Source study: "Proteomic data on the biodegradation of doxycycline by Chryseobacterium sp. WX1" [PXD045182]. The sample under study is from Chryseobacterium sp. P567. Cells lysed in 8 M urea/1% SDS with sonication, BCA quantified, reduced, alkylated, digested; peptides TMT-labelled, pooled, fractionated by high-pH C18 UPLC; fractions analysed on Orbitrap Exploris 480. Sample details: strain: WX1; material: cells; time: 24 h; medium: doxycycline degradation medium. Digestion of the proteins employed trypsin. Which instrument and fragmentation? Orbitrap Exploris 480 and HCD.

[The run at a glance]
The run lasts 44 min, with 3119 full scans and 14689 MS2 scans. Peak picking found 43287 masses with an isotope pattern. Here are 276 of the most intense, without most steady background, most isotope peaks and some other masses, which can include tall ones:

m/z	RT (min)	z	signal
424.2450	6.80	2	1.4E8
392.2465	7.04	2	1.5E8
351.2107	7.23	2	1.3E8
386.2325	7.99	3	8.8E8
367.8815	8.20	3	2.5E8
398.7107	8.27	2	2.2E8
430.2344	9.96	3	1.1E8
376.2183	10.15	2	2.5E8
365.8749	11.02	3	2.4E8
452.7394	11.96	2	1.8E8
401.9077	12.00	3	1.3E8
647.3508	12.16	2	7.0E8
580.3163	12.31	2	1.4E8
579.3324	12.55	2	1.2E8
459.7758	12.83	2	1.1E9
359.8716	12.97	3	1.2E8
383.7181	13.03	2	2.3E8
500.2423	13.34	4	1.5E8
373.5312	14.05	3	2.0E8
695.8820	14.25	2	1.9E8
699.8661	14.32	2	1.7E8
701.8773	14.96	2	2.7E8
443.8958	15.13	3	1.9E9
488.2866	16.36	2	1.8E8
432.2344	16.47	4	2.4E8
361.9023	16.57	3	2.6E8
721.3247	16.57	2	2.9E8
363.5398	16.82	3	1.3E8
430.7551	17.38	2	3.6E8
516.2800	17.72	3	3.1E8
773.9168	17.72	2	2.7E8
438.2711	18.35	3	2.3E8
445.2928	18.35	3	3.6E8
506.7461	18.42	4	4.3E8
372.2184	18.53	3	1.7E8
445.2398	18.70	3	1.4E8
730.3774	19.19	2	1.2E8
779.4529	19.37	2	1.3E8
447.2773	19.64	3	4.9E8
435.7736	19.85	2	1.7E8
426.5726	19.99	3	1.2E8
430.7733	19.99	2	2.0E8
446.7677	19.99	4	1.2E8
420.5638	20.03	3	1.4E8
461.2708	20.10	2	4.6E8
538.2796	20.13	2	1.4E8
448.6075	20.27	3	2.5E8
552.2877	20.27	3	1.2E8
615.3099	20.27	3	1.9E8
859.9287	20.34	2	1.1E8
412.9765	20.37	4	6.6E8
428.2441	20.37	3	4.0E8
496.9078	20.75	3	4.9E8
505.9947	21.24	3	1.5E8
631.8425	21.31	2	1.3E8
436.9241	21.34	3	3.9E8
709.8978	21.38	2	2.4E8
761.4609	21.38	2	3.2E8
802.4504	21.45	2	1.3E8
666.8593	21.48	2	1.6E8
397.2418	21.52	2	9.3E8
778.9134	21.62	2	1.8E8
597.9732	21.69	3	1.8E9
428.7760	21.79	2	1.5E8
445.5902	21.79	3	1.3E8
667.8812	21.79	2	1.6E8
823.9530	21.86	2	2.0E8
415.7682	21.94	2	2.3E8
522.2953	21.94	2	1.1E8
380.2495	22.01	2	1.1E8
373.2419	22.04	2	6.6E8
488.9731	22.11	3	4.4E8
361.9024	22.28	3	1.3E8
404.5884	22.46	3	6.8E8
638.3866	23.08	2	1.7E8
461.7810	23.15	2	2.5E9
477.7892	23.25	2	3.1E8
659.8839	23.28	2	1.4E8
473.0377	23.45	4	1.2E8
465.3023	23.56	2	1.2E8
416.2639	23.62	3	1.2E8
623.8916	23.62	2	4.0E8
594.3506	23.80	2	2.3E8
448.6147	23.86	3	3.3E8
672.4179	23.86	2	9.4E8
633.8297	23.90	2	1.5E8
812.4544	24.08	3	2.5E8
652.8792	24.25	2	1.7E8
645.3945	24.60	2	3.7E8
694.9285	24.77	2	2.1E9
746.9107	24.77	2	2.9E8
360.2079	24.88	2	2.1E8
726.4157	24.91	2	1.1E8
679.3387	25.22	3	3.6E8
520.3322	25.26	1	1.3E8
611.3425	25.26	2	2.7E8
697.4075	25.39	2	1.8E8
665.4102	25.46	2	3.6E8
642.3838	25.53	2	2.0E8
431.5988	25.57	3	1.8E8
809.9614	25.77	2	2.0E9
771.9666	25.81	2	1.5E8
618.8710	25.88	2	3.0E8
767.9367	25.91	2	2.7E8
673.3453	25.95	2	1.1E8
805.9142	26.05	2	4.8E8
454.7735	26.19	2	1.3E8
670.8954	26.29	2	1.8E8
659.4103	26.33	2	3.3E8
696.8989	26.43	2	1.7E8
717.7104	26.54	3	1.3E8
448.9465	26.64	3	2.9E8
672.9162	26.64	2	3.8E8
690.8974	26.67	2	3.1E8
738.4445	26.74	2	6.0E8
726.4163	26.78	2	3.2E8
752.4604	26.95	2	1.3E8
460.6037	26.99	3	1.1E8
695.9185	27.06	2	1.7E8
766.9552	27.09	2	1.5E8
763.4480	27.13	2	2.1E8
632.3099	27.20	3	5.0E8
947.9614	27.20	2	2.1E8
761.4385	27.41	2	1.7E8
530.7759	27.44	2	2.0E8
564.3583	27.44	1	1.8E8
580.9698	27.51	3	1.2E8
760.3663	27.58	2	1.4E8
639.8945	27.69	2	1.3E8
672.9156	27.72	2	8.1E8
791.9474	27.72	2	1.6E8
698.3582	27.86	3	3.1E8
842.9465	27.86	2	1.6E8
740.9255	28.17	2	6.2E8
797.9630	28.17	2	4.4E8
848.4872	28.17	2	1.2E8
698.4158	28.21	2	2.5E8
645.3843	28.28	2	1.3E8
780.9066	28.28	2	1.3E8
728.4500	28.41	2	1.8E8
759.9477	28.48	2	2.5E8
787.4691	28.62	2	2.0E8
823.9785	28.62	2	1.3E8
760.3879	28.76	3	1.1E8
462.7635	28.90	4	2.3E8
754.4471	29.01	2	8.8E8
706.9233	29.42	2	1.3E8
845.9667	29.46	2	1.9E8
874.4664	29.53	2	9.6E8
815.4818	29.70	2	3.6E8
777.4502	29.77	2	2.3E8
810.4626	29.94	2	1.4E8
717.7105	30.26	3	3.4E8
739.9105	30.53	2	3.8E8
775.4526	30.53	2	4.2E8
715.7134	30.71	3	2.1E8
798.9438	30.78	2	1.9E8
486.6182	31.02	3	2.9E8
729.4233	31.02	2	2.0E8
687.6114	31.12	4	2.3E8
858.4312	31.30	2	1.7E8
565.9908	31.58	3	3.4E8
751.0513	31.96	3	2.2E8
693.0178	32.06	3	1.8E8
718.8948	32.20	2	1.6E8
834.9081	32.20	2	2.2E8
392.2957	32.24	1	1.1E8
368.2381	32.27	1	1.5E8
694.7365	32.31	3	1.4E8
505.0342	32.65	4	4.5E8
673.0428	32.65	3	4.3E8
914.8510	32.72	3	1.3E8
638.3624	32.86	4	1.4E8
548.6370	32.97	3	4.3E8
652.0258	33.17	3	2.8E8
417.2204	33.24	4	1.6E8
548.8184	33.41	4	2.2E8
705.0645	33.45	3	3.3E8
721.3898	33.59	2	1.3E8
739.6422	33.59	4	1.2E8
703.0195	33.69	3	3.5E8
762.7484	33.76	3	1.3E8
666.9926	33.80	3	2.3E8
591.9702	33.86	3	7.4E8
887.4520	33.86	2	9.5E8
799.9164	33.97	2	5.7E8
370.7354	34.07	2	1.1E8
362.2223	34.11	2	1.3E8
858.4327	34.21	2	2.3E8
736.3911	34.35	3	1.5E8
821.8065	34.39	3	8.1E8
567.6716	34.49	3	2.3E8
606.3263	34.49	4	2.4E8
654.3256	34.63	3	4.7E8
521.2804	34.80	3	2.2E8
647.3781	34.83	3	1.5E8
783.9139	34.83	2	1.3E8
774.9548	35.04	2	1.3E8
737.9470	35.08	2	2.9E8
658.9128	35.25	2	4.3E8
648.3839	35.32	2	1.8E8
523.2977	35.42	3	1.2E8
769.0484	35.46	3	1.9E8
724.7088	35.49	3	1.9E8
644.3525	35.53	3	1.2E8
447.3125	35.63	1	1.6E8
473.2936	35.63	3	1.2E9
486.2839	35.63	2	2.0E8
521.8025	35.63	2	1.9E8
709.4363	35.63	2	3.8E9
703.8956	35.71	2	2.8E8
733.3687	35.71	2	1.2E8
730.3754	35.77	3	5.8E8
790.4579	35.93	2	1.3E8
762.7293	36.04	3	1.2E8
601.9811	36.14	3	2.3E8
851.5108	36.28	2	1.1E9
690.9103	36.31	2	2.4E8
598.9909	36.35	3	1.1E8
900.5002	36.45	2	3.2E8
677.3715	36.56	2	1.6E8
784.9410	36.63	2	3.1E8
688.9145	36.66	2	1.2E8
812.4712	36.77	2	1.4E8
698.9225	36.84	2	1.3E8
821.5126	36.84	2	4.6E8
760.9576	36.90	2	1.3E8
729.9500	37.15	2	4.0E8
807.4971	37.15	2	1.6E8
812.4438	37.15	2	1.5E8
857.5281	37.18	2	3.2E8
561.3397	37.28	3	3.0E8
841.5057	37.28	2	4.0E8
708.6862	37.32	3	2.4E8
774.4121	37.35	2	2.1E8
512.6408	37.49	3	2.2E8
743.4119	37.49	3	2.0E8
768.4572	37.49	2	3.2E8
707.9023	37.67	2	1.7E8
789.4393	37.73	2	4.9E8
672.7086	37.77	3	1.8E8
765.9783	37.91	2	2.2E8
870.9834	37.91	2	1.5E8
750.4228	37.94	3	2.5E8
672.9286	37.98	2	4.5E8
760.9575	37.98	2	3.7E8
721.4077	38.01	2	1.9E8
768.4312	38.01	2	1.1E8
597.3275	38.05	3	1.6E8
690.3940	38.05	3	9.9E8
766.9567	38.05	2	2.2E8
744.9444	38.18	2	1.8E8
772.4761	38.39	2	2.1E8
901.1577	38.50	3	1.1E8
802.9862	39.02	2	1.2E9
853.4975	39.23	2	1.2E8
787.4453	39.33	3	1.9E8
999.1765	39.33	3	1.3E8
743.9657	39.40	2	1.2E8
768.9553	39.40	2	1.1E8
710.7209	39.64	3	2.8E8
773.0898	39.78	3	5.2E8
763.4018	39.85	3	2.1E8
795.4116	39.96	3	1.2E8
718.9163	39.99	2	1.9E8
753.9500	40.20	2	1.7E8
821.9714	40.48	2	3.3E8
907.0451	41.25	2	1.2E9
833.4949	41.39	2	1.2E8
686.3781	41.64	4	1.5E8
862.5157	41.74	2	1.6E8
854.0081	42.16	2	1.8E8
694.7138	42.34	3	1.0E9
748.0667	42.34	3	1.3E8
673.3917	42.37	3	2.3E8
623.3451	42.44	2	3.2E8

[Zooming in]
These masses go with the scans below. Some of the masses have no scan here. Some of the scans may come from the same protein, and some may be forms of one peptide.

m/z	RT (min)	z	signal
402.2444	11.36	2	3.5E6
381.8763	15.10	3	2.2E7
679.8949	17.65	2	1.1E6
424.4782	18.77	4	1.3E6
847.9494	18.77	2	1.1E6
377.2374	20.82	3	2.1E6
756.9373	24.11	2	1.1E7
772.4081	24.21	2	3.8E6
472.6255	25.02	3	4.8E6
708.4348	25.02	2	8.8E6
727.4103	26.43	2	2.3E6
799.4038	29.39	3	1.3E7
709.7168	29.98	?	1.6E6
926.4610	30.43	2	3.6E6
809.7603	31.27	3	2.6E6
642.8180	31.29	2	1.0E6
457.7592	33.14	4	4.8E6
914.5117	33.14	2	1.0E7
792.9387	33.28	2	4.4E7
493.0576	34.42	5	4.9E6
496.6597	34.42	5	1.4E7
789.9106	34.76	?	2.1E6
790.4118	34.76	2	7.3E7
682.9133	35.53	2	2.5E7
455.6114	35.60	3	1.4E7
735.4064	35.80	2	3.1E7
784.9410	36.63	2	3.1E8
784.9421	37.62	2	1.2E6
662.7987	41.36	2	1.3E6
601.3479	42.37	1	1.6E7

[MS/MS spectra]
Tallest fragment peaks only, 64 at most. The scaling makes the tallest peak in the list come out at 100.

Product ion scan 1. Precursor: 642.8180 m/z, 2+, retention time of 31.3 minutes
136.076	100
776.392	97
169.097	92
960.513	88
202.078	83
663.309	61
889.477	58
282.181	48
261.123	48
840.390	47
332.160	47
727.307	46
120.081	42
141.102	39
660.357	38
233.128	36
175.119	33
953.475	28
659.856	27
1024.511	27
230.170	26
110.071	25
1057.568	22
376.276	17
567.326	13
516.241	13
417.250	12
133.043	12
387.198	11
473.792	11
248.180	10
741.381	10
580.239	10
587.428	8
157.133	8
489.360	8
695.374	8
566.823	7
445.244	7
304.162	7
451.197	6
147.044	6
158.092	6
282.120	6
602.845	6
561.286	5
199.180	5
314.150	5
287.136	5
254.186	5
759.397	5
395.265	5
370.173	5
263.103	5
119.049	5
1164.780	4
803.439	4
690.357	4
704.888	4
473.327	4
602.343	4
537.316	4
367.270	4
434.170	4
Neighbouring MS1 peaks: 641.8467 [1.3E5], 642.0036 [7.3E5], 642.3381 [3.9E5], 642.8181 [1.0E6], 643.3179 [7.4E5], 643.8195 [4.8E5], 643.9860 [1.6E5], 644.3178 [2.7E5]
Proposed peptide: YPAIIFEM[Oxidation]ER (confident, 99%)
Fragment ions: y1 +R = 175.119, y2 +E = 304.162, y3 +M[Oxidation] = 451.197, y4 +E = 580.239, y5 +F = 727.307, y6 +I = 840.390, y7 +I = 953.475, y8 +A = 1024.511, y9^2 +P = 561.286, b2 +YP = 261.123, b3 +A = 332.160, b4 +I = 445.244, y1-17 = 158.092, y2-17 = 287.136, y3-64 = 387.198, y3-17 = 434.170, y4-64 = 516.241, y5-64 = 663.309, y6-64 = 776.392, y7-64 = 889.477, y8-64 = 960.513, y9-64 = 1057.568, b3-18 = 314.150, a2 = 233.128, a4 = 417.250, PAI internal = 282.181, PAII internal = 395.265, Imm-F = 120.081, Imm-Y = 136.076

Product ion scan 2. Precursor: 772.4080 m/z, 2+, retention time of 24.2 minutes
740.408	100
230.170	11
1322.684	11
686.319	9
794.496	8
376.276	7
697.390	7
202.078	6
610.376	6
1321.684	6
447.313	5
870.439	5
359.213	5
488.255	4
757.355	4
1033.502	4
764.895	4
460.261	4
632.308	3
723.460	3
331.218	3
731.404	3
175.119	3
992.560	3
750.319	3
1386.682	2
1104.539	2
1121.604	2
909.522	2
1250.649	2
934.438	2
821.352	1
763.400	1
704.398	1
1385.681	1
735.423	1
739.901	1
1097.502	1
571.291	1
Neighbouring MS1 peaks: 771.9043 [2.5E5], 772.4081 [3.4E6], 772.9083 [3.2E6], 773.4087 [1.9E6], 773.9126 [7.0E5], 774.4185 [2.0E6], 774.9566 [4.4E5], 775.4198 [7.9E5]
Proposed peptide: [TMT6plex]-EEM[Oxidation]DALYAK[TMT6plex] (confident, 99%)
Fragment ions: y1 +K[TMT6plex] = 376.276, y2 +A = 447.313, y3 +Y = 610.376, y4 +L = 723.460, y5 +A = 794.496, y6 +D = 909.522, b1 +[TMT6plex]-E = 359.213, b2 +E = 488.255, b4 +M[Oxidation]D = 750.319, b5 +A = 821.352, b6 +L = 934.438, b7 +Y = 1097.502, y7-64 = 992.560, y8-64 = 1121.604, b3-64 = 571.291, b4-64 = 686.319, b5-64 = 757.355, b6-64 = 870.439, b7-64 = 1033.502, b8-64 = 1104.539, a1 = 331.218, a2 = 460.261, p-64^2 = 740.408, p-18^2 = 763.400, intact tag = 230.170

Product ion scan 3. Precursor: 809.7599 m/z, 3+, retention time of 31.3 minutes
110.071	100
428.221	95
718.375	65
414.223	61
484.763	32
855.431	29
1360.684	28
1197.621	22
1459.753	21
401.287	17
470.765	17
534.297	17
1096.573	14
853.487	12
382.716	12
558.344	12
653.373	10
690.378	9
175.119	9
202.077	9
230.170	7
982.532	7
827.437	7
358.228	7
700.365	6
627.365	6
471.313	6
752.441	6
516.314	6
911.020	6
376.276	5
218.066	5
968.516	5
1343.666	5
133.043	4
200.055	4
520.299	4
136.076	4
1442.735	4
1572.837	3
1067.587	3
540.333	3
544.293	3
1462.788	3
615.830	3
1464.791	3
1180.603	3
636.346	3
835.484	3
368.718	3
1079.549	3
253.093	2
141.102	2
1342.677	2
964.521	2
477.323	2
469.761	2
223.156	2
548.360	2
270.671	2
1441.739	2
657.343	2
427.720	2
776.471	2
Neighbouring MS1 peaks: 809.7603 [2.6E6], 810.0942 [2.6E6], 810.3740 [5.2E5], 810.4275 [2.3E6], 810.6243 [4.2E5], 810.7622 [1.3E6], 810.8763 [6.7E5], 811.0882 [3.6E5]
Proposed peptide: [TMT6plex]-QLSC[Carbamidomethyl]HIVYTNETVHDILR (confident, 99%)
Fragment ions: y1 +R = 175.119, y3 +IL = 401.287, y4 +D = 516.314, y5 +H = 653.373, y6 +V = 752.441, y7 +T = 853.487, y8 +E = 982.532, y9 +N = 1096.573, y10 +T = 1197.621, y11 +Y = 1360.684, y12 +V = 1459.753, y13 +I = 1572.837, b1 +[TMT6plex]-Q = 358.228, b2 +L = 471.313, b3 +S = 558.344, b4 +C[Carbamidomethyl] = 718.375, b5 +H = 855.431, b5^2 = 428.221, b6 +I = 968.516, b6^2 = 484.763, b7 +V = 1067.587, b7^2 = 534.297, b8^2 +Y = 615.830, y5-17 = 636.346, y7-18 = 835.484, y8-18 = 964.521, y9-17 = 1079.549, y10-17 = 1180.603, y11-18 = 1342.677, y11-17 = 1343.666, y12-18 = 1441.739, y12-17 = 1442.735, b3-18 = 540.333, b4-18 = 700.365, b9-18^2 = 657.343, a4 = 690.378, a5 = 827.437, HD internal = 253.093, Imm-H = 110.071, Imm-C(cam) = 133.043, Imm-Y = 136.076, intact tag = 230.170

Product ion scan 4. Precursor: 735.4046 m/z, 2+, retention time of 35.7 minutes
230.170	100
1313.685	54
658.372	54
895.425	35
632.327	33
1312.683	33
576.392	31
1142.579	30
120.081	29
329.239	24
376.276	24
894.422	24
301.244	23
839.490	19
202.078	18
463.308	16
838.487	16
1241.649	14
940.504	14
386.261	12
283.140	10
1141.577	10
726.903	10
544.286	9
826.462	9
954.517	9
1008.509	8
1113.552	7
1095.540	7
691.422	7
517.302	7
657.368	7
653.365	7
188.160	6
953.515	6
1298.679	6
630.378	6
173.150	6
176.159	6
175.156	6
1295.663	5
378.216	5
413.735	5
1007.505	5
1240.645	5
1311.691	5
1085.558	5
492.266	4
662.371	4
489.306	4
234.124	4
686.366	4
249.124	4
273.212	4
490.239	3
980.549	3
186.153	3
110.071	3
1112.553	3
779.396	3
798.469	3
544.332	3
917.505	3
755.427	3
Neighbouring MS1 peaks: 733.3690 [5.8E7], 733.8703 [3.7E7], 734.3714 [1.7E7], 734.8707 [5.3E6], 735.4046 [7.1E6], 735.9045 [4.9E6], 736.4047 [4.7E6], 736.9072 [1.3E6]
Proposed peptide: [TMT6plex]-VGMDFDLSK[TMT6plex] (confident, 99%)
Fragment ions: y1 +K[TMT6plex] = 376.276, y2 +S = 463.308, y3 +L = 576.392, y4 +D = 691.422, y5 +F = 838.487, y6 +D = 953.515, y8 +GM = 1141.577, b1 +[TMT6plex]-V = 329.239, b2 +G = 386.261, b3 +M = 517.302, b4 +D = 632.327, b5 +F = 779.396, b6 +D = 894.422, b7 +L = 1007.505, a1 = 301.244, a3 = 489.306, Imm-F = 120.081, intact tag = 230.170

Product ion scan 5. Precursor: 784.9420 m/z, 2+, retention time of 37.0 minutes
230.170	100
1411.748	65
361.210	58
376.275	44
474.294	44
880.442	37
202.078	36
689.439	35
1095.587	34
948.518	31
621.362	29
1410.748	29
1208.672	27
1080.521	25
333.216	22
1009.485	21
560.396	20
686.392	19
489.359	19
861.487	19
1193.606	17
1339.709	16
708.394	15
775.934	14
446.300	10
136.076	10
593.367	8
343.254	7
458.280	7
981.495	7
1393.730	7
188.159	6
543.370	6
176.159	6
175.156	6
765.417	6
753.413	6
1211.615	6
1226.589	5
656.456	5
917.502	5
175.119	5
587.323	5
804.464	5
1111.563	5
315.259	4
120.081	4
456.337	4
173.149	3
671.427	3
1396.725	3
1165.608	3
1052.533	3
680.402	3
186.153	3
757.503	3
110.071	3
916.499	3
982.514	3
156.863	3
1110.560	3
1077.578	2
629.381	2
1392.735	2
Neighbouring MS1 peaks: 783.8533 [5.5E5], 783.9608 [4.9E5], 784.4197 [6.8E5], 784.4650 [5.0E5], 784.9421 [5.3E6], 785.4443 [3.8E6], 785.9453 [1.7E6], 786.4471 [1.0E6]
Proposed peptide: [TMT6plex]-MLFSGDEALK[TMT6plex] (confident, 99%)
Fragment ions: y1 +K[TMT6plex] = 376.275, y2 +L = 489.359, y3 +A = 560.396, y4 +E = 689.439, y5 +D = 804.464, y6 +G = 861.487, y7 +S = 948.518, y8 +F = 1095.587, y9 +L = 1208.672, b1 +[TMT6plex]-M = 361.210, b2 +L = 474.294, b3 +F = 621.362, b4 +S = 708.394, b5 +G = 765.417, b6 +D = 880.442, b7 +E = 1009.485, b8 +A = 1080.521, b9 +L = 1193.606, y3-17 = 543.370, y4-18 = 671.427, y8-18 = 1077.578, a1 = 333.216, a2 = 446.300, a3 = 593.367, a4 = 680.402, a7 = 981.495, a8 = 1052.533, a9 = 1165.608, p-18^2 = 775.934, Imm-F = 120.081, intact tag = 230.170

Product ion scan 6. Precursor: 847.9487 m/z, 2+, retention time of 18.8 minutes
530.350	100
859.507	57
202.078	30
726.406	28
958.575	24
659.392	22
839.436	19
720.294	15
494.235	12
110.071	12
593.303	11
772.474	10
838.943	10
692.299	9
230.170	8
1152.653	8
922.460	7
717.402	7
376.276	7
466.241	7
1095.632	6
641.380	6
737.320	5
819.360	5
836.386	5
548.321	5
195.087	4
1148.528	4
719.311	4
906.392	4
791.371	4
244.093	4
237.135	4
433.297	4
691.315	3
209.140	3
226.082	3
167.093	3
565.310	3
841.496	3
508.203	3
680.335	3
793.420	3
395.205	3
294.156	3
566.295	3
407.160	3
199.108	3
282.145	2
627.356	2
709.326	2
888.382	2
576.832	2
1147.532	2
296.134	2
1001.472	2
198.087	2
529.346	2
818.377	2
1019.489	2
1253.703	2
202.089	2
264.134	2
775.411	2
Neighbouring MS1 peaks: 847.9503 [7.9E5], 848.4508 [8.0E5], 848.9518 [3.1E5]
Proposed peptide: QDPTTGHVSLEPGK[TMT6plex] (confident, 99%)
Fragment ions: y1 +K[TMT6plex] = 376.276, y2 +G = 433.297, y3 +P = 530.350, y4 +E = 659.392, y5 +L = 772.474, y6 +S = 859.507, y7 +V = 958.575, y8 +H = 1095.632, y8^2 = 548.321, y9 +G = 1152.653, y9^2 = 576.832, y10 +T = 1253.703, y10^2 = 627.356, y12^2 +PT = 726.406, b2 +QD = 244.093, b7 = 737.320, b8 +V = 836.386, y4-18 = 641.380, y6-18 = 841.496, y12-18^2 = 717.402, y13-17^2 = 775.411, b2-18 = 226.082, b7-18 = 719.311, b7-17 = 720.294, b8-18 = 818.377, b8-17 = 819.360, b9-17 = 906.392, b11-18 = 1147.532, b11-17 = 1148.528, a7 = 709.326, p-18^2 = 838.943, p-17^2 = 839.436, GH-28 internal = 167.093, GH internal = 195.087, PT internal = 199.108, HV-28 internal = 209.140, HV internal = 237.135, GHV internal = 294.156, TGH internal = 296.134, TGHV internal = 395.205, PTTGH internal = 494.235, PTTGHV internal = 593.303, Imm-H = 110.071, intact tag = 230.170

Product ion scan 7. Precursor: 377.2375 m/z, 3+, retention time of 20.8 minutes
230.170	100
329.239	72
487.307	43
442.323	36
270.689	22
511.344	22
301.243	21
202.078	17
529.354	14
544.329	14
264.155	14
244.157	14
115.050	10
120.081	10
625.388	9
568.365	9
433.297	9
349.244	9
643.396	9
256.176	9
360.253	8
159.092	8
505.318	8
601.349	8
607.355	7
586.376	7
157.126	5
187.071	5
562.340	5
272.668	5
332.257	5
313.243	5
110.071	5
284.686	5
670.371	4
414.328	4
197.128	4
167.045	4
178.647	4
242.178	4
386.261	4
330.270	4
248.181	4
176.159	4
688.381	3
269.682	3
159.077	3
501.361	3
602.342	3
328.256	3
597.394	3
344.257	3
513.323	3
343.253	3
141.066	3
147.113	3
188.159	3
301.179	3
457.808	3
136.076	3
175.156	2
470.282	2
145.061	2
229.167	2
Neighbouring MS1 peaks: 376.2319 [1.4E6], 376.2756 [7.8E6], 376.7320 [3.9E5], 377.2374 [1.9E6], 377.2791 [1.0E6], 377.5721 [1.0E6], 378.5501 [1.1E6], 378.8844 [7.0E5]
Proposed peptide: [TMT6plex]-VLSGGE[Dehydrated]K[TMT6plex] (likely, 75%); else [TMT6plex]-VLS[Dehydrated]GGEK[TMT6plex] (unlikely, 5%)
These differ only in where the modification sits.
Fragment ions (first sequence): y2 +E[Dehydrated]K[TMT6plex] = 487.307, y2^2 = 244.157, y3 +G = 544.329, y3^2 = 272.668, y4 +G = 601.349, y4^2 = 301.179, y5 +S = 688.381, b1 +[TMT6plex]-V = 329.239, b2 +L = 442.323, b3 +S = 529.354, b4 +G = 586.376, b5 +G = 643.396, y2-17 = 470.282, y3-17^2 = 264.155, y5-18 = 670.371, b3-18 = 511.344, b4-18 = 568.365, b5-18 = 625.388, a1 = 301.243, a2 = 414.328, a3 = 501.361, GG internal = 115.050, SG internal = 145.061, intact tag = 230.170

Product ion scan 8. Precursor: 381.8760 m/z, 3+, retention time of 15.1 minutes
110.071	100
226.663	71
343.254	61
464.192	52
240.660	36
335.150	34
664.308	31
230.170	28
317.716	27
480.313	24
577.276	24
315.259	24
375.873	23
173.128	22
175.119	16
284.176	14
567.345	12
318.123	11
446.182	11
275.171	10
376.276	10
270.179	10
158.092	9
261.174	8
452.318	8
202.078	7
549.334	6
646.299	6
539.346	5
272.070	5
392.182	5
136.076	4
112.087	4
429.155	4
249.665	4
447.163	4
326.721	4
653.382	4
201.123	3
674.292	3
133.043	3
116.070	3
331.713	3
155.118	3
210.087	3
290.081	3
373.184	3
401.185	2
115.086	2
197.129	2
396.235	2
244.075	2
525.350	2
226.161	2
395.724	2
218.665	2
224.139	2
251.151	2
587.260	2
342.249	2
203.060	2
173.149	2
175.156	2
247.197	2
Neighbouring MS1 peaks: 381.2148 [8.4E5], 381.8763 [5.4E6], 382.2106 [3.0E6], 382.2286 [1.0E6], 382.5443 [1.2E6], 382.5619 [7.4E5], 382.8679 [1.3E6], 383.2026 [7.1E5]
Proposed peptide: [TMT6plex]-LHSIEC[Carbamidomethyl]R (confident, 99%)
Fragment ions: y1 +R = 175.119, y2 +C[Carbamidomethyl] = 335.150, y3 +E = 464.192, y4 +I = 577.276, y5 +S = 664.308, y6^2 +H = 401.185, b1 +[TMT6plex]-L = 343.254, b2 +H = 480.313, b2^2 = 240.660, b3 +S = 567.345, b3^2 = 284.176, y1-17 = 158.092, y2-17 = 318.123, y3-18 = 446.182, y3-17 = 447.163, y5-18 = 646.299, y6-18^2 = 392.182, b3-18 = 549.334, b3-18^2 = 275.171, b4-18^2 = 331.713, b5-18^2 = 396.235, a1 = 315.259, a2 = 452.318, a3 = 539.346, p-18^3 = 375.873, SI-28 internal = 173.128, SI internal = 201.123, EC[Carbamidomethyl]-18 internal = 272.070, EC[Carbamidomethyl] internal = 290.081, Imm-H = 110.071, Imm-R-17 = 112.087, Imm-C(cam) = 133.043, intact tag = 230.170

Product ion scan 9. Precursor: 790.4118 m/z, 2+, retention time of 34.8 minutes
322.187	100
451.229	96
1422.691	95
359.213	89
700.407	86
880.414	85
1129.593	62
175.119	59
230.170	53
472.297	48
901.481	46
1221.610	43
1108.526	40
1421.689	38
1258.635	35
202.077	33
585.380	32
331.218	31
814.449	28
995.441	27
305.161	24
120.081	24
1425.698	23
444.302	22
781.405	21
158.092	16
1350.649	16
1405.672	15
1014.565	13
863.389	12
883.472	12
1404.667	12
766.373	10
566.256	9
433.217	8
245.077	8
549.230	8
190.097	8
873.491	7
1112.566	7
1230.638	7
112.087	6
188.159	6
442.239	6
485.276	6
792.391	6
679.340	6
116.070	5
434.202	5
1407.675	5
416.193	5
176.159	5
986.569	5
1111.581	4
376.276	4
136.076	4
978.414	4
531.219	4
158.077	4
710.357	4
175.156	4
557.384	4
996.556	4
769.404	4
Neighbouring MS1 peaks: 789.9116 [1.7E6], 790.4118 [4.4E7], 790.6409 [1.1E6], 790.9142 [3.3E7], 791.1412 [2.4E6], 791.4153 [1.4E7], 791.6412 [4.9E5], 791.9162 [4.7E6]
Proposed peptide: [TMT6plex]-EILDNSIDEFR (confident, 99%)
Fragment ions: y1 +R = 175.119, y2 +F = 322.187, y3 +E = 451.229, y4 +D = 566.256, y5 +I = 679.340, y6 +S = 766.373, y7 +N = 880.414, y8 +D = 995.441, y9 +L = 1108.526, y10 +I = 1221.610, b1 +[TMT6plex]-E = 359.213, b2 +I = 472.297, b3 +L = 585.380, b4 +D = 700.407, b5 +N = 814.449, b6 +S = 901.481, b7 +I = 1014.565, b8 +D = 1129.593, b9 +E = 1258.635, y1-17 = 158.092, y2-17 = 305.161, y3-18 = 433.217, y3-17 = 434.202, y4-17 = 549.230, y7-17 = 863.389, y8-17 = 978.414, b6-18 = 883.472, b7-18 = 996.556, b8-18 = 1111.581, b8-17 = 1112.566, a1 = 331.218, a2 = 444.302, a3 = 557.384, a6 = 873.491, a7 = 986.569, a9 = 1230.638, p-18^2 = 781.405, DE internal = 245.077, Imm-R-17 = 112.087, Imm-F = 120.081, intact tag = 230.170

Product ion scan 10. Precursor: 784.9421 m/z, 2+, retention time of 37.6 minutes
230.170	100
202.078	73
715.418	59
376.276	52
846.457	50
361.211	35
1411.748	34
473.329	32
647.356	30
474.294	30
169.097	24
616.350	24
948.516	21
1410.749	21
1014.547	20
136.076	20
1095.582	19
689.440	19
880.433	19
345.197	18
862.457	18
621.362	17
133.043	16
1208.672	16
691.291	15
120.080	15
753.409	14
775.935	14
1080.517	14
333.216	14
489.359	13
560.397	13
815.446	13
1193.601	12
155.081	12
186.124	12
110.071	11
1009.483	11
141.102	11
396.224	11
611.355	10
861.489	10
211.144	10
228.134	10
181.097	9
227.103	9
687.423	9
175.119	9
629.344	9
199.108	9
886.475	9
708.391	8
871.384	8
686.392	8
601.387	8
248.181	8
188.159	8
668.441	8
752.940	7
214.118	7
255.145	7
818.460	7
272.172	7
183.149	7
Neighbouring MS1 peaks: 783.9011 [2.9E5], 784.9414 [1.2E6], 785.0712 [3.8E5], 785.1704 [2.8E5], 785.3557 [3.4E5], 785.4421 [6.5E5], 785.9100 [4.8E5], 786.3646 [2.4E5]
Same precursor as scan 5. The peaks in common include scan 5's y1, y2, y3, y4, y6, y7, y8 and y9.
Proposed peptide: [TMT6plex]-MLFSGDEALK[TMT6plex] (confident, 99%)
Fragment ions: y1 +K[TMT6plex] = 376.276, y2 +L = 489.359, y3 +A = 560.397, y4 +E = 689.440, y6 +GD = 861.489, y7 +S = 948.516, y8 +F = 1095.582, y9 +L = 1208.672, b1 +[TMT6plex]-M = 361.211, b2 +L = 474.294, b3 +F = 621.362, b4 +S = 708.391, b6 +GD = 880.433, b7 +E = 1009.483, b8 +A = 1080.517, b9 +L = 1193.601, a1 = 333.216, p-18^2 = 775.935, Imm-F = 120.080, intact tag = 230.170

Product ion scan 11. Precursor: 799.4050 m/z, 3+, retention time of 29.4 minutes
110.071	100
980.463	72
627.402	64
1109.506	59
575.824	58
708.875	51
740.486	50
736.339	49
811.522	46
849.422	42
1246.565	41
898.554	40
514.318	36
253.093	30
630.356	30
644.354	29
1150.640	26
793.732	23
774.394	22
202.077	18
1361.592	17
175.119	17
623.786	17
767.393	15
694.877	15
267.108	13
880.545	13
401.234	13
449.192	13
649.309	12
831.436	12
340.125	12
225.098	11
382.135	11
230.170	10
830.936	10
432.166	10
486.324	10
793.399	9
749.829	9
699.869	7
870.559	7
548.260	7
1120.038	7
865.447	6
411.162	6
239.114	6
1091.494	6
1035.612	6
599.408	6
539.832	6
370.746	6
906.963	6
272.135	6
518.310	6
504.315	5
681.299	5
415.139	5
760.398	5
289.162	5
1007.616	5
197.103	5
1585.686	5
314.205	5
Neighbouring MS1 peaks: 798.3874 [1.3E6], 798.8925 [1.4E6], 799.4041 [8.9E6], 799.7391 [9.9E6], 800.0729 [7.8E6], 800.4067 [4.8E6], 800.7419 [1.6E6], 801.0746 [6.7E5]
Proposed peptide: [TMT6plex]-GNLLLASHDHEMLSTVC[Carbamidomethyl]NR (possible, 60%); else [TMT6plex]-GNILLASHDHEMLSTVC[Carbamidomethyl]NR (possible, 40%)
Mass alone cannot separate the I and L versions.
Fragment ions (first sequence): y1 +R = 175.119, y2 +N = 289.162, y3 +C[Carbamidomethyl] = 449.192, y3^2 = 225.098, y4 +V = 548.260, y5 +T = 649.309, y6 +S = 736.339, y7 +L = 849.422, y8 +M = 980.463, y9 +E = 1109.506, y10 +H = 1246.565, y10^2 = 623.786, y11 +D = 1361.592, y11^2 = 681.299, y12^2 +H = 749.829, y13 +S = 1585.686, b2 +[TMT6plex]-GN = 401.234, b3 +L = 514.318, b4 +L = 627.402, b5 +L = 740.486, b6 +A = 811.522, b7 +S = 898.554, b8 +H = 1035.612, b8^2 = 518.310, b9 +D = 1150.640, b9^2 = 575.824, b10^2 +H = 644.354, b11^2 +E = 708.875, b12^2 +M = 774.394, b13^2 +L = 830.936, y2-17 = 272.135, y3-17 = 432.166, y9-18 = 1091.494, b7-18 = 880.545, b11-18^2 = 699.869, b14-18^2 = 865.447, a3 = 486.324, a4 = 599.408, a7 = 870.559, a8 = 1007.616, p-18^3 = 793.399, p-17^3 = 793.732, HE-28 internal = 239.114, HD internal = 253.093, HE internal = 267.108, SHD internal = 340.125, DHE internal = 382.135, ASHD internal = 411.162, Imm-H = 110.071, intact tag = 230.170, b13^2 M+1 = 831.436

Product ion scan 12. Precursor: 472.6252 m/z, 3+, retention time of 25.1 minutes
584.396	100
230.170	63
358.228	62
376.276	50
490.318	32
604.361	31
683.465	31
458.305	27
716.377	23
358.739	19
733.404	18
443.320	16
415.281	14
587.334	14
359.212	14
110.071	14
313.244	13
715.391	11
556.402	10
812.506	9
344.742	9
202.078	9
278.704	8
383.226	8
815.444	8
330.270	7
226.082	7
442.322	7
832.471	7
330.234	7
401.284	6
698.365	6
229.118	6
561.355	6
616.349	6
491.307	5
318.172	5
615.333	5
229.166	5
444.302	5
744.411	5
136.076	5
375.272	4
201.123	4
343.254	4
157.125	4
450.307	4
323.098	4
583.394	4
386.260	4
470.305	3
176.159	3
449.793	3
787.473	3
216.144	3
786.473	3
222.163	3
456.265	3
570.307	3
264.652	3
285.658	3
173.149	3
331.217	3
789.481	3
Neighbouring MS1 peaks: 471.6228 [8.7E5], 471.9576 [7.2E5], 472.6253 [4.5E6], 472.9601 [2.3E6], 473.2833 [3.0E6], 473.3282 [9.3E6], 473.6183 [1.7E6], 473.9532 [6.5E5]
Proposed peptide: [TMT6plex]-QLIVENNK[TMT6plex] (confident, 99%)
Fragment ions: y1 +K[TMT6plex] = 376.276, y2 +N = 490.318, y3 +N = 604.361, y4 +E = 733.404, y5 +V = 832.471, b1 +[TMT6plex]-Q = 358.228, b3 +LI = 584.396, b4 +V = 683.465, b5 +E = 812.506, y3-17 = 587.334, y4-18 = 715.391, y4-17 = 716.377, y5-17 = 815.444, a1 = 330.234, a2 = 443.320, a3 = 556.402, VE-28 internal = 201.123, VE internal = 229.118, intact tag = 230.170

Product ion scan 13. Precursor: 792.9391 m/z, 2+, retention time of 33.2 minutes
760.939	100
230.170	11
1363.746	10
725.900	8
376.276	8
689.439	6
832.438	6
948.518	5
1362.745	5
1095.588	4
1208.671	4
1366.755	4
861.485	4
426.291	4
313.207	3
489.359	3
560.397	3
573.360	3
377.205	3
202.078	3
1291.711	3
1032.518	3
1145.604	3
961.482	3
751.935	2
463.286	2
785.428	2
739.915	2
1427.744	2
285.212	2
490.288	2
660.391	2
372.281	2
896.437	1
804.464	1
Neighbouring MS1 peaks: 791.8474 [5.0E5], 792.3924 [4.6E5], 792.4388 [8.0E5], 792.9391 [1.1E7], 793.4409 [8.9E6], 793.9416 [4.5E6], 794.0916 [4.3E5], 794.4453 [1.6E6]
Against scan 10, this peptide measures about 15.99 Da heavier. Shared peaks include that scan's y1, y2, y3, y4, y6, y7, y8 and y9. Moved by the same mass: that scan's b1 to 377.205, b2 to 490.288, b6 to 896.437.
Proposed peptide: [TMT6plex]-M[Oxidation]LFSGDEALK[TMT6plex] (confident, 99%)
Fragment ions: y1 +K[TMT6plex] = 376.276, y2 +L = 489.359, y3 +A = 560.397, y4 +E = 689.439, y5 +D = 804.464, y6 +G = 861.485, y7 +S = 948.518, y8 +F = 1095.588, y9 +L = 1208.671, b1 +[TMT6plex]-M[Oxidation] = 377.205, b2 +L = 490.288, b6 = 896.437, b2-64 = 426.291, b3-64 = 573.360, b4-64 = 660.391, b6-64 = 832.438, b7-64 = 961.482, b8-64 = 1032.518, b9-64 = 1145.604, p-64^2 = 760.939, intact tag = 230.170

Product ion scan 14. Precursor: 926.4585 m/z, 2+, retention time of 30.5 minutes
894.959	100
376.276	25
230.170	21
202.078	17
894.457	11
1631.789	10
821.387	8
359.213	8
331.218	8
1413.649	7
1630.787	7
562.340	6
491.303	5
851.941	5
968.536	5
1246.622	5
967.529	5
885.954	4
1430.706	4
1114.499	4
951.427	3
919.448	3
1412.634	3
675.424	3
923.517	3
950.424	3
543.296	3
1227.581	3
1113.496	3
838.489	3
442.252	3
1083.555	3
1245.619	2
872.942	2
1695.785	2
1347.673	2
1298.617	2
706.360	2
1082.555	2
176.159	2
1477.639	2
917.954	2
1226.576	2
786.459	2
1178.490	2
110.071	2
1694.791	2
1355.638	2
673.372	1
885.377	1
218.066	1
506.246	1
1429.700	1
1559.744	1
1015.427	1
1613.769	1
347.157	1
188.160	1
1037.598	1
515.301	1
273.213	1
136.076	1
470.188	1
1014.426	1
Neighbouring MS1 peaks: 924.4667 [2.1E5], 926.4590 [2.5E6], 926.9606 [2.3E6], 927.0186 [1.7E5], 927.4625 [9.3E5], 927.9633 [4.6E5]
Proposed peptide: [TMT6plex]-EM[Oxidation]TYDEYLADK[TMT6plex] (confident, 99%)
Fragment ions: y1 +K[TMT6plex] = 376.276, y2 +D = 491.303, y3 +A = 562.340, y4 +L = 675.424, y5 +Y = 838.489, y6 +E = 967.529, y7 +D = 1082.555, y8 +Y = 1245.619, b1 +[TMT6plex]-E = 359.213, b2 +M[Oxidation] = 506.246, b6 = 1014.426, y10-64 = 1429.700, b2-64 = 442.252, b3-64 = 543.296, b4-64 = 706.360, b5-64 = 821.387, b6-64 = 950.424, b7-64 = 1113.496, b8-64 = 1226.576, b10-64 = 1412.634, a1 = 331.218, p-64^2 = 894.457, Imm-Y = 136.076, intact tag = 230.170, b6-64 M+1 = 951.427, y6 M+1 = 968.536, b6 M+1 = 1015.427, y7 M+1 = 1083.555

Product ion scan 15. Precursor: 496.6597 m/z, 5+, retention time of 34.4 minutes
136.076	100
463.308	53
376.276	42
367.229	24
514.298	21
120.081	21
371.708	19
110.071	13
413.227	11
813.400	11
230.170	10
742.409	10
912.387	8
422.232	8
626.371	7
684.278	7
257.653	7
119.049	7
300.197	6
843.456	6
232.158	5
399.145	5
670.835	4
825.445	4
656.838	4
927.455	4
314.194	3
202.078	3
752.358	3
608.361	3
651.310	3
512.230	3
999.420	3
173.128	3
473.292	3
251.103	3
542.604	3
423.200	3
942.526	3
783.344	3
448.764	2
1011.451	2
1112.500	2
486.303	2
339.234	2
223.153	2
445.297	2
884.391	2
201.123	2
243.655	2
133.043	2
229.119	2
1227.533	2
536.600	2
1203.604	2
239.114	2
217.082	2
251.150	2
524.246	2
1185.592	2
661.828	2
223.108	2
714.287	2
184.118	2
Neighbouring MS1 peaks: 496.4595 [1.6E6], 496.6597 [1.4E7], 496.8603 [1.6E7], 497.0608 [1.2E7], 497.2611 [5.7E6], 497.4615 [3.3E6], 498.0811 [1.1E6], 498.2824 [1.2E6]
Proposed peptide: [TMT6plex]-HFLDTVC[Carbamidomethyl]THIGDLDYSK[TMT6plex] (confident, 99%)
Fragment ions: y1 +K[TMT6plex] = 376.276, y2 +S = 463.308, y2^2 = 232.158, y3 +Y = 626.371, b1 +[TMT6plex]-H = 367.229, b1^2 = 184.118, b2 +F = 514.298, b2^2 = 257.653, b3^2 +L = 314.194, b4 +D = 742.409, b4^2 = 371.708, b5 +T = 843.456, b5^2 = 422.232, b6 +V = 942.526, b8 +C[Carbamidomethyl]T = 1203.604, b9^2 +H = 670.835, b12^2 +IGD = 813.400, b12^3 = 542.604, b14^2 +LD = 927.455, y2-18 = 445.297, y2-18^2 = 223.153, y3-18 = 608.361, b5-18 = 825.445, b5-18^2 = 413.227, b8-18 = 1185.592, b9-18^2 = 661.828, a1 = 339.234, a2 = 486.303, TV-28 internal = 173.128, TV internal = 201.123, DT internal = 217.082, YS-28 internal = 223.108, LD internal = 229.119, TH internal = 239.114, YS internal = 251.103, HI internal = 251.150, C[Carbamidomethyl]TH internal = 399.145, HIGD internal = 423.200, C[Carbamidomethyl]THI internal = 512.230, Imm-H = 110.071, Imm-F = 120.081, Imm-C(cam) = 133.043, Imm-Y = 136.076, intact tag = 230.170

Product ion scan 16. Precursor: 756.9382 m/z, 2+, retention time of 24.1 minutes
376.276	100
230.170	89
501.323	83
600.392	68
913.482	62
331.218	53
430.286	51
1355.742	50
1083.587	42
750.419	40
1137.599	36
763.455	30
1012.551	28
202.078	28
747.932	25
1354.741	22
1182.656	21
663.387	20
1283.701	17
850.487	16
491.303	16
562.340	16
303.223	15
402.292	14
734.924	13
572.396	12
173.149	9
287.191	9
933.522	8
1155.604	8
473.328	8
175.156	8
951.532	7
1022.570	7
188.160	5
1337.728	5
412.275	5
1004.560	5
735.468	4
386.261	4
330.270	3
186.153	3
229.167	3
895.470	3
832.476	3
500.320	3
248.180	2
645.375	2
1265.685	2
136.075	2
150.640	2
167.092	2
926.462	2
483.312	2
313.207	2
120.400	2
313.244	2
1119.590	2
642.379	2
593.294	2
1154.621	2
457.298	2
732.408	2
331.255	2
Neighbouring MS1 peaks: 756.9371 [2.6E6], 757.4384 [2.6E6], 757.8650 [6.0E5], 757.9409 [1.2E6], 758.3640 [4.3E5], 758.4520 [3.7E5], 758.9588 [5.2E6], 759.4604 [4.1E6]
Proposed peptide: [TMT6plex]-TVAVYSTADK[TMT6plex] (confident, 99%)
Fragment ions: y1 +K[TMT6plex] = 376.276, y2 +D = 491.303, y3 +A = 562.340, y4 +T = 663.387, y5 +S = 750.419, y6 +Y = 913.482, y7 +V = 1012.551, y8 +A = 1083.587, y9 +V = 1182.656, b1 +[TMT6plex]-T = 331.218, b2 +V = 430.286, b3 +A = 501.323, b4 +V = 600.392, b5 +Y = 763.455, b6 +S = 850.487, b7 +T = 951.532, b8 +A = 1022.570, b9 +D = 1137.599, y4-18 = 645.375, y5-18 = 732.408, y6-18 = 895.470, b2-18 = 412.275, b3-18 = 483.312, b6-18 = 832.476, b7-18 = 933.522, b8-18 = 1004.560, b9-18 = 1119.590, a1 = 303.223, a2 = 402.292, a3 = 473.328, a4 = 572.396, p-18^2 = 747.932, Imm-Y = 136.075, intact tag = 230.170

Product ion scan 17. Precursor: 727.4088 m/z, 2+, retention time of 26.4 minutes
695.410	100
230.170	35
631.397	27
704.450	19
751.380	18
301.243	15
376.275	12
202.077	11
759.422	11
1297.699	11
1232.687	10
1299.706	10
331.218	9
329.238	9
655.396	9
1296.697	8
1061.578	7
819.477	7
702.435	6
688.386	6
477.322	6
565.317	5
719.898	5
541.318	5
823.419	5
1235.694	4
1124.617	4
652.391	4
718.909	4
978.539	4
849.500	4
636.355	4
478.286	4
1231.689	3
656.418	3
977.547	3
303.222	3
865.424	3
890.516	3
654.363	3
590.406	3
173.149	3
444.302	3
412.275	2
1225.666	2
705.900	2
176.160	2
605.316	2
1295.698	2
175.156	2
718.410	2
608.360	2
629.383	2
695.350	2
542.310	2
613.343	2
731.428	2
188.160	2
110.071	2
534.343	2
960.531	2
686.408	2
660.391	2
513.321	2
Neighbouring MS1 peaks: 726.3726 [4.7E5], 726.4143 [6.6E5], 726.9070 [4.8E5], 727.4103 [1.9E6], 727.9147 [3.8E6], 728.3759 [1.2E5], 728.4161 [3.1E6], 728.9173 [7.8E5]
Proposed peptide: [TMT6plex]-VM[Oxidation]EFAPGTK[TMT6plex] (confident, 99%)
Fragment ions: y1 +K[TMT6plex] = 376.275, y2 +T = 477.322, y3 +G = 534.343, y4 +P = 631.397, y5 +A = 702.435, y6 +F = 849.500, y7 +E = 978.539, b1 +[TMT6plex]-V = 329.238, b3 +M[Oxidation]E = 605.316, b5 +FA = 823.419, y7-18 = 960.531, y8-64 = 1061.578, b2-64 = 412.275, b3-64 = 541.318, b4-64 = 688.386, b5-64 = 759.422, a1 = 301.243, p-64^2 = 695.410, p-18^2 = 718.410, intact tag = 230.170

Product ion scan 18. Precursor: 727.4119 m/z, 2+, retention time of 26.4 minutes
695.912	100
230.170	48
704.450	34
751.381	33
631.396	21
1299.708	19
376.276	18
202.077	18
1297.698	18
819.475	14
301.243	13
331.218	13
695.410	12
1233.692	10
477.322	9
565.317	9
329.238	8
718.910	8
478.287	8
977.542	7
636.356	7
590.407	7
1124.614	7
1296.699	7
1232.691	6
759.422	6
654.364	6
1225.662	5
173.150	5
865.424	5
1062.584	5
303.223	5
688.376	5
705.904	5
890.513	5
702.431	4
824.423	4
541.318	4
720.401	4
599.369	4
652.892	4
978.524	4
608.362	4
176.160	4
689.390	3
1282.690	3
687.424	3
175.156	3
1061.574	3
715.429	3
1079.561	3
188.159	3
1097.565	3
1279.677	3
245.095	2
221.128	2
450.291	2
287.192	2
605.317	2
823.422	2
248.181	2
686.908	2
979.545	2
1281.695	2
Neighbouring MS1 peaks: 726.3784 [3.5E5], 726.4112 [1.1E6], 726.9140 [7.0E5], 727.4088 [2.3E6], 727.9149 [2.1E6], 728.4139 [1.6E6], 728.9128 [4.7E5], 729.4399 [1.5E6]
Same precursor as scan 17 and at about the same time. The peaks in common include scan 17's b1, b3, b5, y1, y2, y4 and y5.
Proposed peptide: [TMT6plex]-VM[Oxidation]EFAPGTK[TMT6plex] (probable, 90%)
Fragment ions: y1 +K[TMT6plex] = 376.276, y2 +T = 477.322, y4 +PG = 631.396, y5 +A = 702.431, b1 +[TMT6plex]-V = 329.238, b3 +M[Oxidation]E = 605.317, b5 +FA = 823.422, y8-64 = 1061.574, b3-64 = 541.318, b5-64 = 759.422, a1 = 301.243, p-64^2 = 695.410, intact tag = 230.170

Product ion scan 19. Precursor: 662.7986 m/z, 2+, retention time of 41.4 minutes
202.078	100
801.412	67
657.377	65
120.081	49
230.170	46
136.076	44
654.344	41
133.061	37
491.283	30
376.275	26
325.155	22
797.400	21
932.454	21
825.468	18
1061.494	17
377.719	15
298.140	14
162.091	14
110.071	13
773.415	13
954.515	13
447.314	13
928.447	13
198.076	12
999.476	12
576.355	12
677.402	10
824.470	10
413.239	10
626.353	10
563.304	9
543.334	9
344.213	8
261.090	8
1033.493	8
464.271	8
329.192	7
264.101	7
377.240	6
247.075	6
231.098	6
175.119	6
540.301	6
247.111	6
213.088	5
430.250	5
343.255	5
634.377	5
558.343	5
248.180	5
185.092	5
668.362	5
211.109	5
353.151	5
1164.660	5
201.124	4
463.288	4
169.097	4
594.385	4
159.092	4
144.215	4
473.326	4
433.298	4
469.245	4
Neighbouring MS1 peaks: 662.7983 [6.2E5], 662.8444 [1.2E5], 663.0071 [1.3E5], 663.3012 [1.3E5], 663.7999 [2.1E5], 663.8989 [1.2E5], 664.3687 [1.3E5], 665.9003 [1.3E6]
Proposed peptide: [TMT6plex]-NFYFMEMN (confident, 99%)
Fragment ions: y1 +N = 133.061, y2 +M = 264.101, b1 +[TMT6plex]-N = 344.213, b2 +F = 491.283, b3 +Y = 654.344, b4 +F = 801.412, b5 +M = 932.454, b6 +E = 1061.494, y2-17 = 247.075, a2 = 463.288, a3 = 626.353, a4 = 773.415, Imm-F = 120.081, Imm-Y = 136.076, intact tag = 230.170

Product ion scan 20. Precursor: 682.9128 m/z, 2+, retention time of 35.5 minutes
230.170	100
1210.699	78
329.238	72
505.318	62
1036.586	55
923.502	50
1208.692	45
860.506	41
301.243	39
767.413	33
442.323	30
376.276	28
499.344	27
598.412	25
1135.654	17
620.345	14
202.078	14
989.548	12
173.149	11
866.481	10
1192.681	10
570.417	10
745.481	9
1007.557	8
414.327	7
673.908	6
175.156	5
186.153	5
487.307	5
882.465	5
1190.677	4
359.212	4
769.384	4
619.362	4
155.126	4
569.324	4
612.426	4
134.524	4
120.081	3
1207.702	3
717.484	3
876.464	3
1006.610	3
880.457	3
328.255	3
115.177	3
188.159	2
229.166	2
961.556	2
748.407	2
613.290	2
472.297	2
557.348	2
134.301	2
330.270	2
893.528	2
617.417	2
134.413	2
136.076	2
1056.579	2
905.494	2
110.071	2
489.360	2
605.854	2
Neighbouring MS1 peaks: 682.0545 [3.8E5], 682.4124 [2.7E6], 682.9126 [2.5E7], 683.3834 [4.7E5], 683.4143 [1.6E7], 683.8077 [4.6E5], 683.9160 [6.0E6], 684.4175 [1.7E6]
Proposed peptide: [TMT6plex]-ELFEQLK[TMT6plex] (probable, 90%)
Fragment ions: y1 +K[TMT6plex] = 376.276, y2 +L = 489.360, y3 +Q = 617.417, y5 +FE = 893.528, y6 +L = 1006.610, b1 +[TMT6plex]-E = 359.212, b2 +L = 472.297, b3 +F = 619.362, b4 +E = 748.407, b5 +Q = 876.464, b6 +L = 989.548, a6 = 961.556, p-18^2 = 673.908, Imm-F = 120.081, intact tag = 230.170

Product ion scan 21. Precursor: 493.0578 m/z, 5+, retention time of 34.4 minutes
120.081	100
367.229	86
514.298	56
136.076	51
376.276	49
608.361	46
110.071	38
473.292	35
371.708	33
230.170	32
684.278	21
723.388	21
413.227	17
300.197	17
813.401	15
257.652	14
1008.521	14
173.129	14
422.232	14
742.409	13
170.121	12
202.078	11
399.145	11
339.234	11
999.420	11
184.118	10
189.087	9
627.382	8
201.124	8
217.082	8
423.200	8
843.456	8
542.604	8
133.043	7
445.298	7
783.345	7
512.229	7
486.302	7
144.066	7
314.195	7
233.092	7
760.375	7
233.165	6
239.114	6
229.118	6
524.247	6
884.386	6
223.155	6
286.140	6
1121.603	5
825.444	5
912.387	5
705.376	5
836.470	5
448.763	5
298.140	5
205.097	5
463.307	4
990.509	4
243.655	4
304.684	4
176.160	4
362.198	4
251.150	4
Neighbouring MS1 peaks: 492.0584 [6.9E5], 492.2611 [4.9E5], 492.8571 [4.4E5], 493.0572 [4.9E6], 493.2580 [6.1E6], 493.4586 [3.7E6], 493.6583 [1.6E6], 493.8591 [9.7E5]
Compared with scan 15, the neutral mass is about 18.01 Da lighter. Shared peaks include that scan's b3^2, b4, b4^2, b5, b5^2, b12^2, b12^3 and y1. Shifted by that mass, divided by the ion's charge: scan 15's y2 to 445.298, y2^2 to 223.155, y3 to 608.361.
Proposed peptide: [TMT6plex]-HFLDTVC[Carbamidomethyl]THIGDLDYS[Dehydrated]K[TMT6plex] (probable, 85%)
Fragment ions: y1 +K[TMT6plex] = 376.276, y2 +S[Dehydrated] = 445.298, y2^2 = 223.155, y3 +Y = 608.361, y3^2 = 304.684, y4 +D = 723.388, y4^2 = 362.198, y5 +L = 836.470, y7 +GD = 1008.521, y8 +I = 1121.603, y11^2 +C[Carbamidomethyl]TH = 760.375, b1 +[TMT6plex]-H = 367.229, b1^2 = 184.118, b2 +F = 514.298, b2^2 = 257.652, b3 +L = 627.382, b3^2 = 314.195, b4 +D = 742.409, b4^2 = 371.708, b5 +T = 843.456, b5^2 = 422.232, b12^2 = 813.401, b12^3 = 542.604, y4-18 = 705.376, y7-18 = 990.509, b5-18 = 825.444, b5-18^2 = 413.227, a1 = 339.234, a2 = 486.302, TV-28 internal = 173.129, DT-28 internal = 189.087, TV internal = 201.124, YS[Dehydrated]-28 internal = 205.097, DT internal = 217.082, LD internal = 229.118, YS[Dehydrated] internal = 233.092, TH internal = 239.114, HI internal = 251.150, IGD internal = 286.140, C[Carbamidomethyl]TH internal = 399.145, HIGD internal = 423.200, C[Carbamidomethyl]THI internal = 512.229, Imm-H = 110.071, Imm-F = 120.081, Imm-C(cam) = 133.043, Imm-Y = 136.076, intact tag = 230.170

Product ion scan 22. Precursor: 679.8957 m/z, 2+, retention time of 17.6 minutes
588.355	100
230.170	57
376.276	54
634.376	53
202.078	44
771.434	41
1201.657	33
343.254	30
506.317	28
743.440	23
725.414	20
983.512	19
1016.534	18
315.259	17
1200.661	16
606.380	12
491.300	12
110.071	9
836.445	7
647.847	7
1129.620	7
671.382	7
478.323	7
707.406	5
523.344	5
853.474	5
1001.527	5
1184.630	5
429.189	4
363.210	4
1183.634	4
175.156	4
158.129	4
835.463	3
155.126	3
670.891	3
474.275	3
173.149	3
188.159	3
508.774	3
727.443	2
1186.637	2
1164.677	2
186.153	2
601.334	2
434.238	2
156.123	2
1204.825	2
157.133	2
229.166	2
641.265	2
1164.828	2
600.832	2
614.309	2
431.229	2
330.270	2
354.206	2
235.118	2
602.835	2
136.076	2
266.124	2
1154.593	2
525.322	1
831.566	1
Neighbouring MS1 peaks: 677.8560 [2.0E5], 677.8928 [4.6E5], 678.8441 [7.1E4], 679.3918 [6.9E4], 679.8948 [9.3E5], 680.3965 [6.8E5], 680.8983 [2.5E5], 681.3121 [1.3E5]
Proposed peptide: [TMT6plex]-LYQHPDK[TMT6plex] (confident, 99%)
Fragment ions: y1 +K[TMT6plex] = 376.276, y2 +D = 491.300, y3 +P = 588.355, y4 +H = 725.414, y4^2 = 363.210, y5 +Q = 853.474, y6 +Y = 1016.534, y6^2 = 508.774, b1 +[TMT6plex]-L = 343.254, b2 +Y = 506.317, b3 +Q = 634.376, b4 +H = 771.434, b6 +PD = 983.512, y2-17 = 474.275, y4-18 = 707.406, y4-18^2 = 354.206, y5-18 = 835.463, y5-17 = 836.445, a1 = 315.259, a2 = 478.323, a3 = 606.380, a4 = 743.440, p-18^2 = 670.891, p-17^2 = 671.382, HP internal = 235.118, QH internal = 266.124, YQH internal = 429.189, Imm-H = 110.071, Imm-Y = 136.076, intact tag = 230.170

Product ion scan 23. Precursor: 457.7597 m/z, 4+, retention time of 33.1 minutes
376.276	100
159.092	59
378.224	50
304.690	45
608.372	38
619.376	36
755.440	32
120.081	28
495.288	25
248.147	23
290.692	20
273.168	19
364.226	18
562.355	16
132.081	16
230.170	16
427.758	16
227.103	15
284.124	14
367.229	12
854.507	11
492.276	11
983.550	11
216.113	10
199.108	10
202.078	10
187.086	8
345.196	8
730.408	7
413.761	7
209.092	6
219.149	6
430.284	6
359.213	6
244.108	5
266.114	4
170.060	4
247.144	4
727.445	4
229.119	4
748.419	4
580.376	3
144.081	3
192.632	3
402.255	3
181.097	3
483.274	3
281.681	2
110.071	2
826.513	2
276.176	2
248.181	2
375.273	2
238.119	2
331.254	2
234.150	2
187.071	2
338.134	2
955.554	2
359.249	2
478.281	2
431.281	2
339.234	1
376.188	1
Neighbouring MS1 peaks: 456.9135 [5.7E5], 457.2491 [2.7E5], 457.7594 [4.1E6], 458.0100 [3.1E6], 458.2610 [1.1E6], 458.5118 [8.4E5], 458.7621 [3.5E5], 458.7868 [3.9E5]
Proposed peptide: [TMT6plex]-HQLFVEPEGWK[TMT6plex] (confident, 99%)
Fragment ions: y1 +K[TMT6plex] = 376.276, y2 +W = 562.355, y2^2 = 281.681, y3 +G = 619.376, y4 +E = 748.419, b1 +[TMT6plex]-H = 367.229, b2 +Q = 495.288, b2^2 = 248.147, b3 +L = 608.372, b3^2 = 304.690, b4 +F = 755.440, b4^2 = 378.224, b5 +V = 854.507, b5^2 = 427.758, b6 +E = 983.550, b6^2 = 492.276, y1-17 = 359.249, y2-17^2 = 273.168, y4-18 = 730.408, b6-18^2 = 483.274, a1 = 339.234, a3 = 580.376, a4 = 727.445, a5 = 826.513, a6 = 955.554, EG internal = 187.071, EP-28 internal = 199.108, EP-18 internal = 209.092, GW-28 internal = 216.113, FV-28 internal = 219.149, EP internal = 227.103, VE internal = 229.119, GW internal = 244.108, FV internal = 247.144, PEG-18 internal = 266.114, PEG internal = 284.124, FVE internal = 376.188, Imm-H = 110.071, Imm-F = 120.081, Imm-W = 159.092, intact tag = 230.170

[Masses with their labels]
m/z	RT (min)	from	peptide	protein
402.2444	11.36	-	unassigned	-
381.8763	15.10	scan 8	[TMT6plex]-LHSIEC[Carbamidomethyl]R	accC
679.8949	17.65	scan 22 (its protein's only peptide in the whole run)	[TMT6plex]-LYQHPDK[TMT6plex]	Glycosyltransferase family 2 protein (A0AAD0YXR3) (rests on one peptide)
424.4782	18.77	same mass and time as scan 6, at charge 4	QDPTTGHVSLEPGK[TMT6plex]	Probable ATP-binding protein YbiT (A0AAD1DX06)
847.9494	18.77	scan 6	QDPTTGHVSLEPGK[TMT6plex]	Probable ATP-binding protein YbiT (A0AAD1DX06)
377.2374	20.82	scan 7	[TMT6plex]-VLSGGE[Dehydrated]K[TMT6plex] (uncertain)	Probable ATP-binding protein YbiT (A0AAD1DX06), if the peptide is right
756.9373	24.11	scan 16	[TMT6plex]-TVAVYSTADK[TMT6plex]	accC
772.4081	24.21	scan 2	[TMT6plex]-EEM[Oxidation]DALYAK[TMT6plex]	Probable ATP-binding protein YbiT (A0AAD1DX06)
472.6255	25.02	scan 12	[TMT6plex]-QLIVENNK[TMT6plex]	mnmG
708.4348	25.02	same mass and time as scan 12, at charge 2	[TMT6plex]-QLIVENNK[TMT6plex]	mnmG
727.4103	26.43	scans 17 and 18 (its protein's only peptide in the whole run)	[TMT6plex]-VM[Oxidation]EFAPGTK[TMT6plex]	rsmG (rests on one peptide)
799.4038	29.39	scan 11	[TMT6plex]-GNLLLASHDHEMLSTVC[Carbamidomethyl]NR (I or L uncertain)	Probable ATP-binding protein YbiT (A0AAD1DX06)
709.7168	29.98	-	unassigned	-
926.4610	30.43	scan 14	[TMT6plex]-EM[Oxidation]TYDEYLADK[TMT6plex]	Probable ATP-binding protein YbiT (A0AAD1DX06)
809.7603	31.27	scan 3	[TMT6plex]-QLSC[Carbamidomethyl]HIVYTNETVHDILR	mnmG
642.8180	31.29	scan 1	YPAIIFEM[Oxidation]ER	Probable ATP-binding protein YbiT (A0AAD1DX06)
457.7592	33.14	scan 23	[TMT6plex]-HQLFVEPEGWK[TMT6plex]	mnmG
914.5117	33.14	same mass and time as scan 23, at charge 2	[TMT6plex]-HQLFVEPEGWK[TMT6plex]	mnmG
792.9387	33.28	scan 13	[TMT6plex]-M[Oxidation]LFSGDEALK[TMT6plex]	Probable ATP-binding protein YbiT (A0AAD1DX06)
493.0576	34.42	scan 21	[TMT6plex]-HFLDTVC[Carbamidomethyl]THIGDLDYS[Dehydrated]K[TMT6plex]	Probable ATP-binding protein YbiT (A0AAD1DX06)
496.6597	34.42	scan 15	[TMT6plex]-HFLDTVC[Carbamidomethyl]THIGDLDYSK[TMT6plex]	Probable ATP-binding protein YbiT (A0AAD1DX06)
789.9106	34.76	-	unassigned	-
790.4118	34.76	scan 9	[TMT6plex]-EILDNSIDEFR	DNA topoisomerase (ATP-hydrolyzing) (A0A0N0ZYD3)
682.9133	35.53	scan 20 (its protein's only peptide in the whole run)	[TMT6plex]-ELFEQLK[TMT6plex]	J domain-containing protein (A0A411DJ72) (rests on one peptide)
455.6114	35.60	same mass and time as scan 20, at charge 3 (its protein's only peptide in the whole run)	[TMT6plex]-ELFEQLK[TMT6plex]	J domain-containing protein (A0A411DJ72) (rests on one peptide)
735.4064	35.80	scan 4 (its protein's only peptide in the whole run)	[TMT6plex]-VGMDFDLSK[TMT6plex]	3'-5' exonuclease (A0A4U8VLL5) (rests on one peptide)
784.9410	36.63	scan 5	[TMT6plex]-MLFSGDEALK[TMT6plex]	Probable ATP-binding protein YbiT (A0AAD1DX06)
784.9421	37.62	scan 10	[TMT6plex]-MLFSGDEALK[TMT6plex]	Probable ATP-binding protein YbiT (A0AAD1DX06)
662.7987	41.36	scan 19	[TMT6plex]-NFYFMEMN	accC
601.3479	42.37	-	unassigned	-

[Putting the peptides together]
- Scans 1, 2, 5, 6, 10, 11, 13, 14, 15 and 21: 7 peptides of Probable ATP-binding protein YbiT (EG352_17465, A0AAD1DX06, Chryseobacterium indologenes). These scans cover residues 51-64, 97-105, 213-229, 304-313, 427-436, 488-506 and 519-529 of its 540 residues. Scan 7 may belong here too.
- Scans 3, 12 and 23: 3 peptides of tRNA uridine 5-carboxymethylaminomethyl modification enzyme MnmG (mnmG, A0A411DS71, Chryseobacterium indologenes). These scans cover residues 126-133, 237-254 and 291-301 of its 620 residues.
- Scans 8, 16 and 19: 3 peptides of Biotin carboxylase (accC, A0A1Z3W569, Chryseobacterium indologenes). These scans cover residues 28-37, 283-290 and 330-336 of its 451 residues.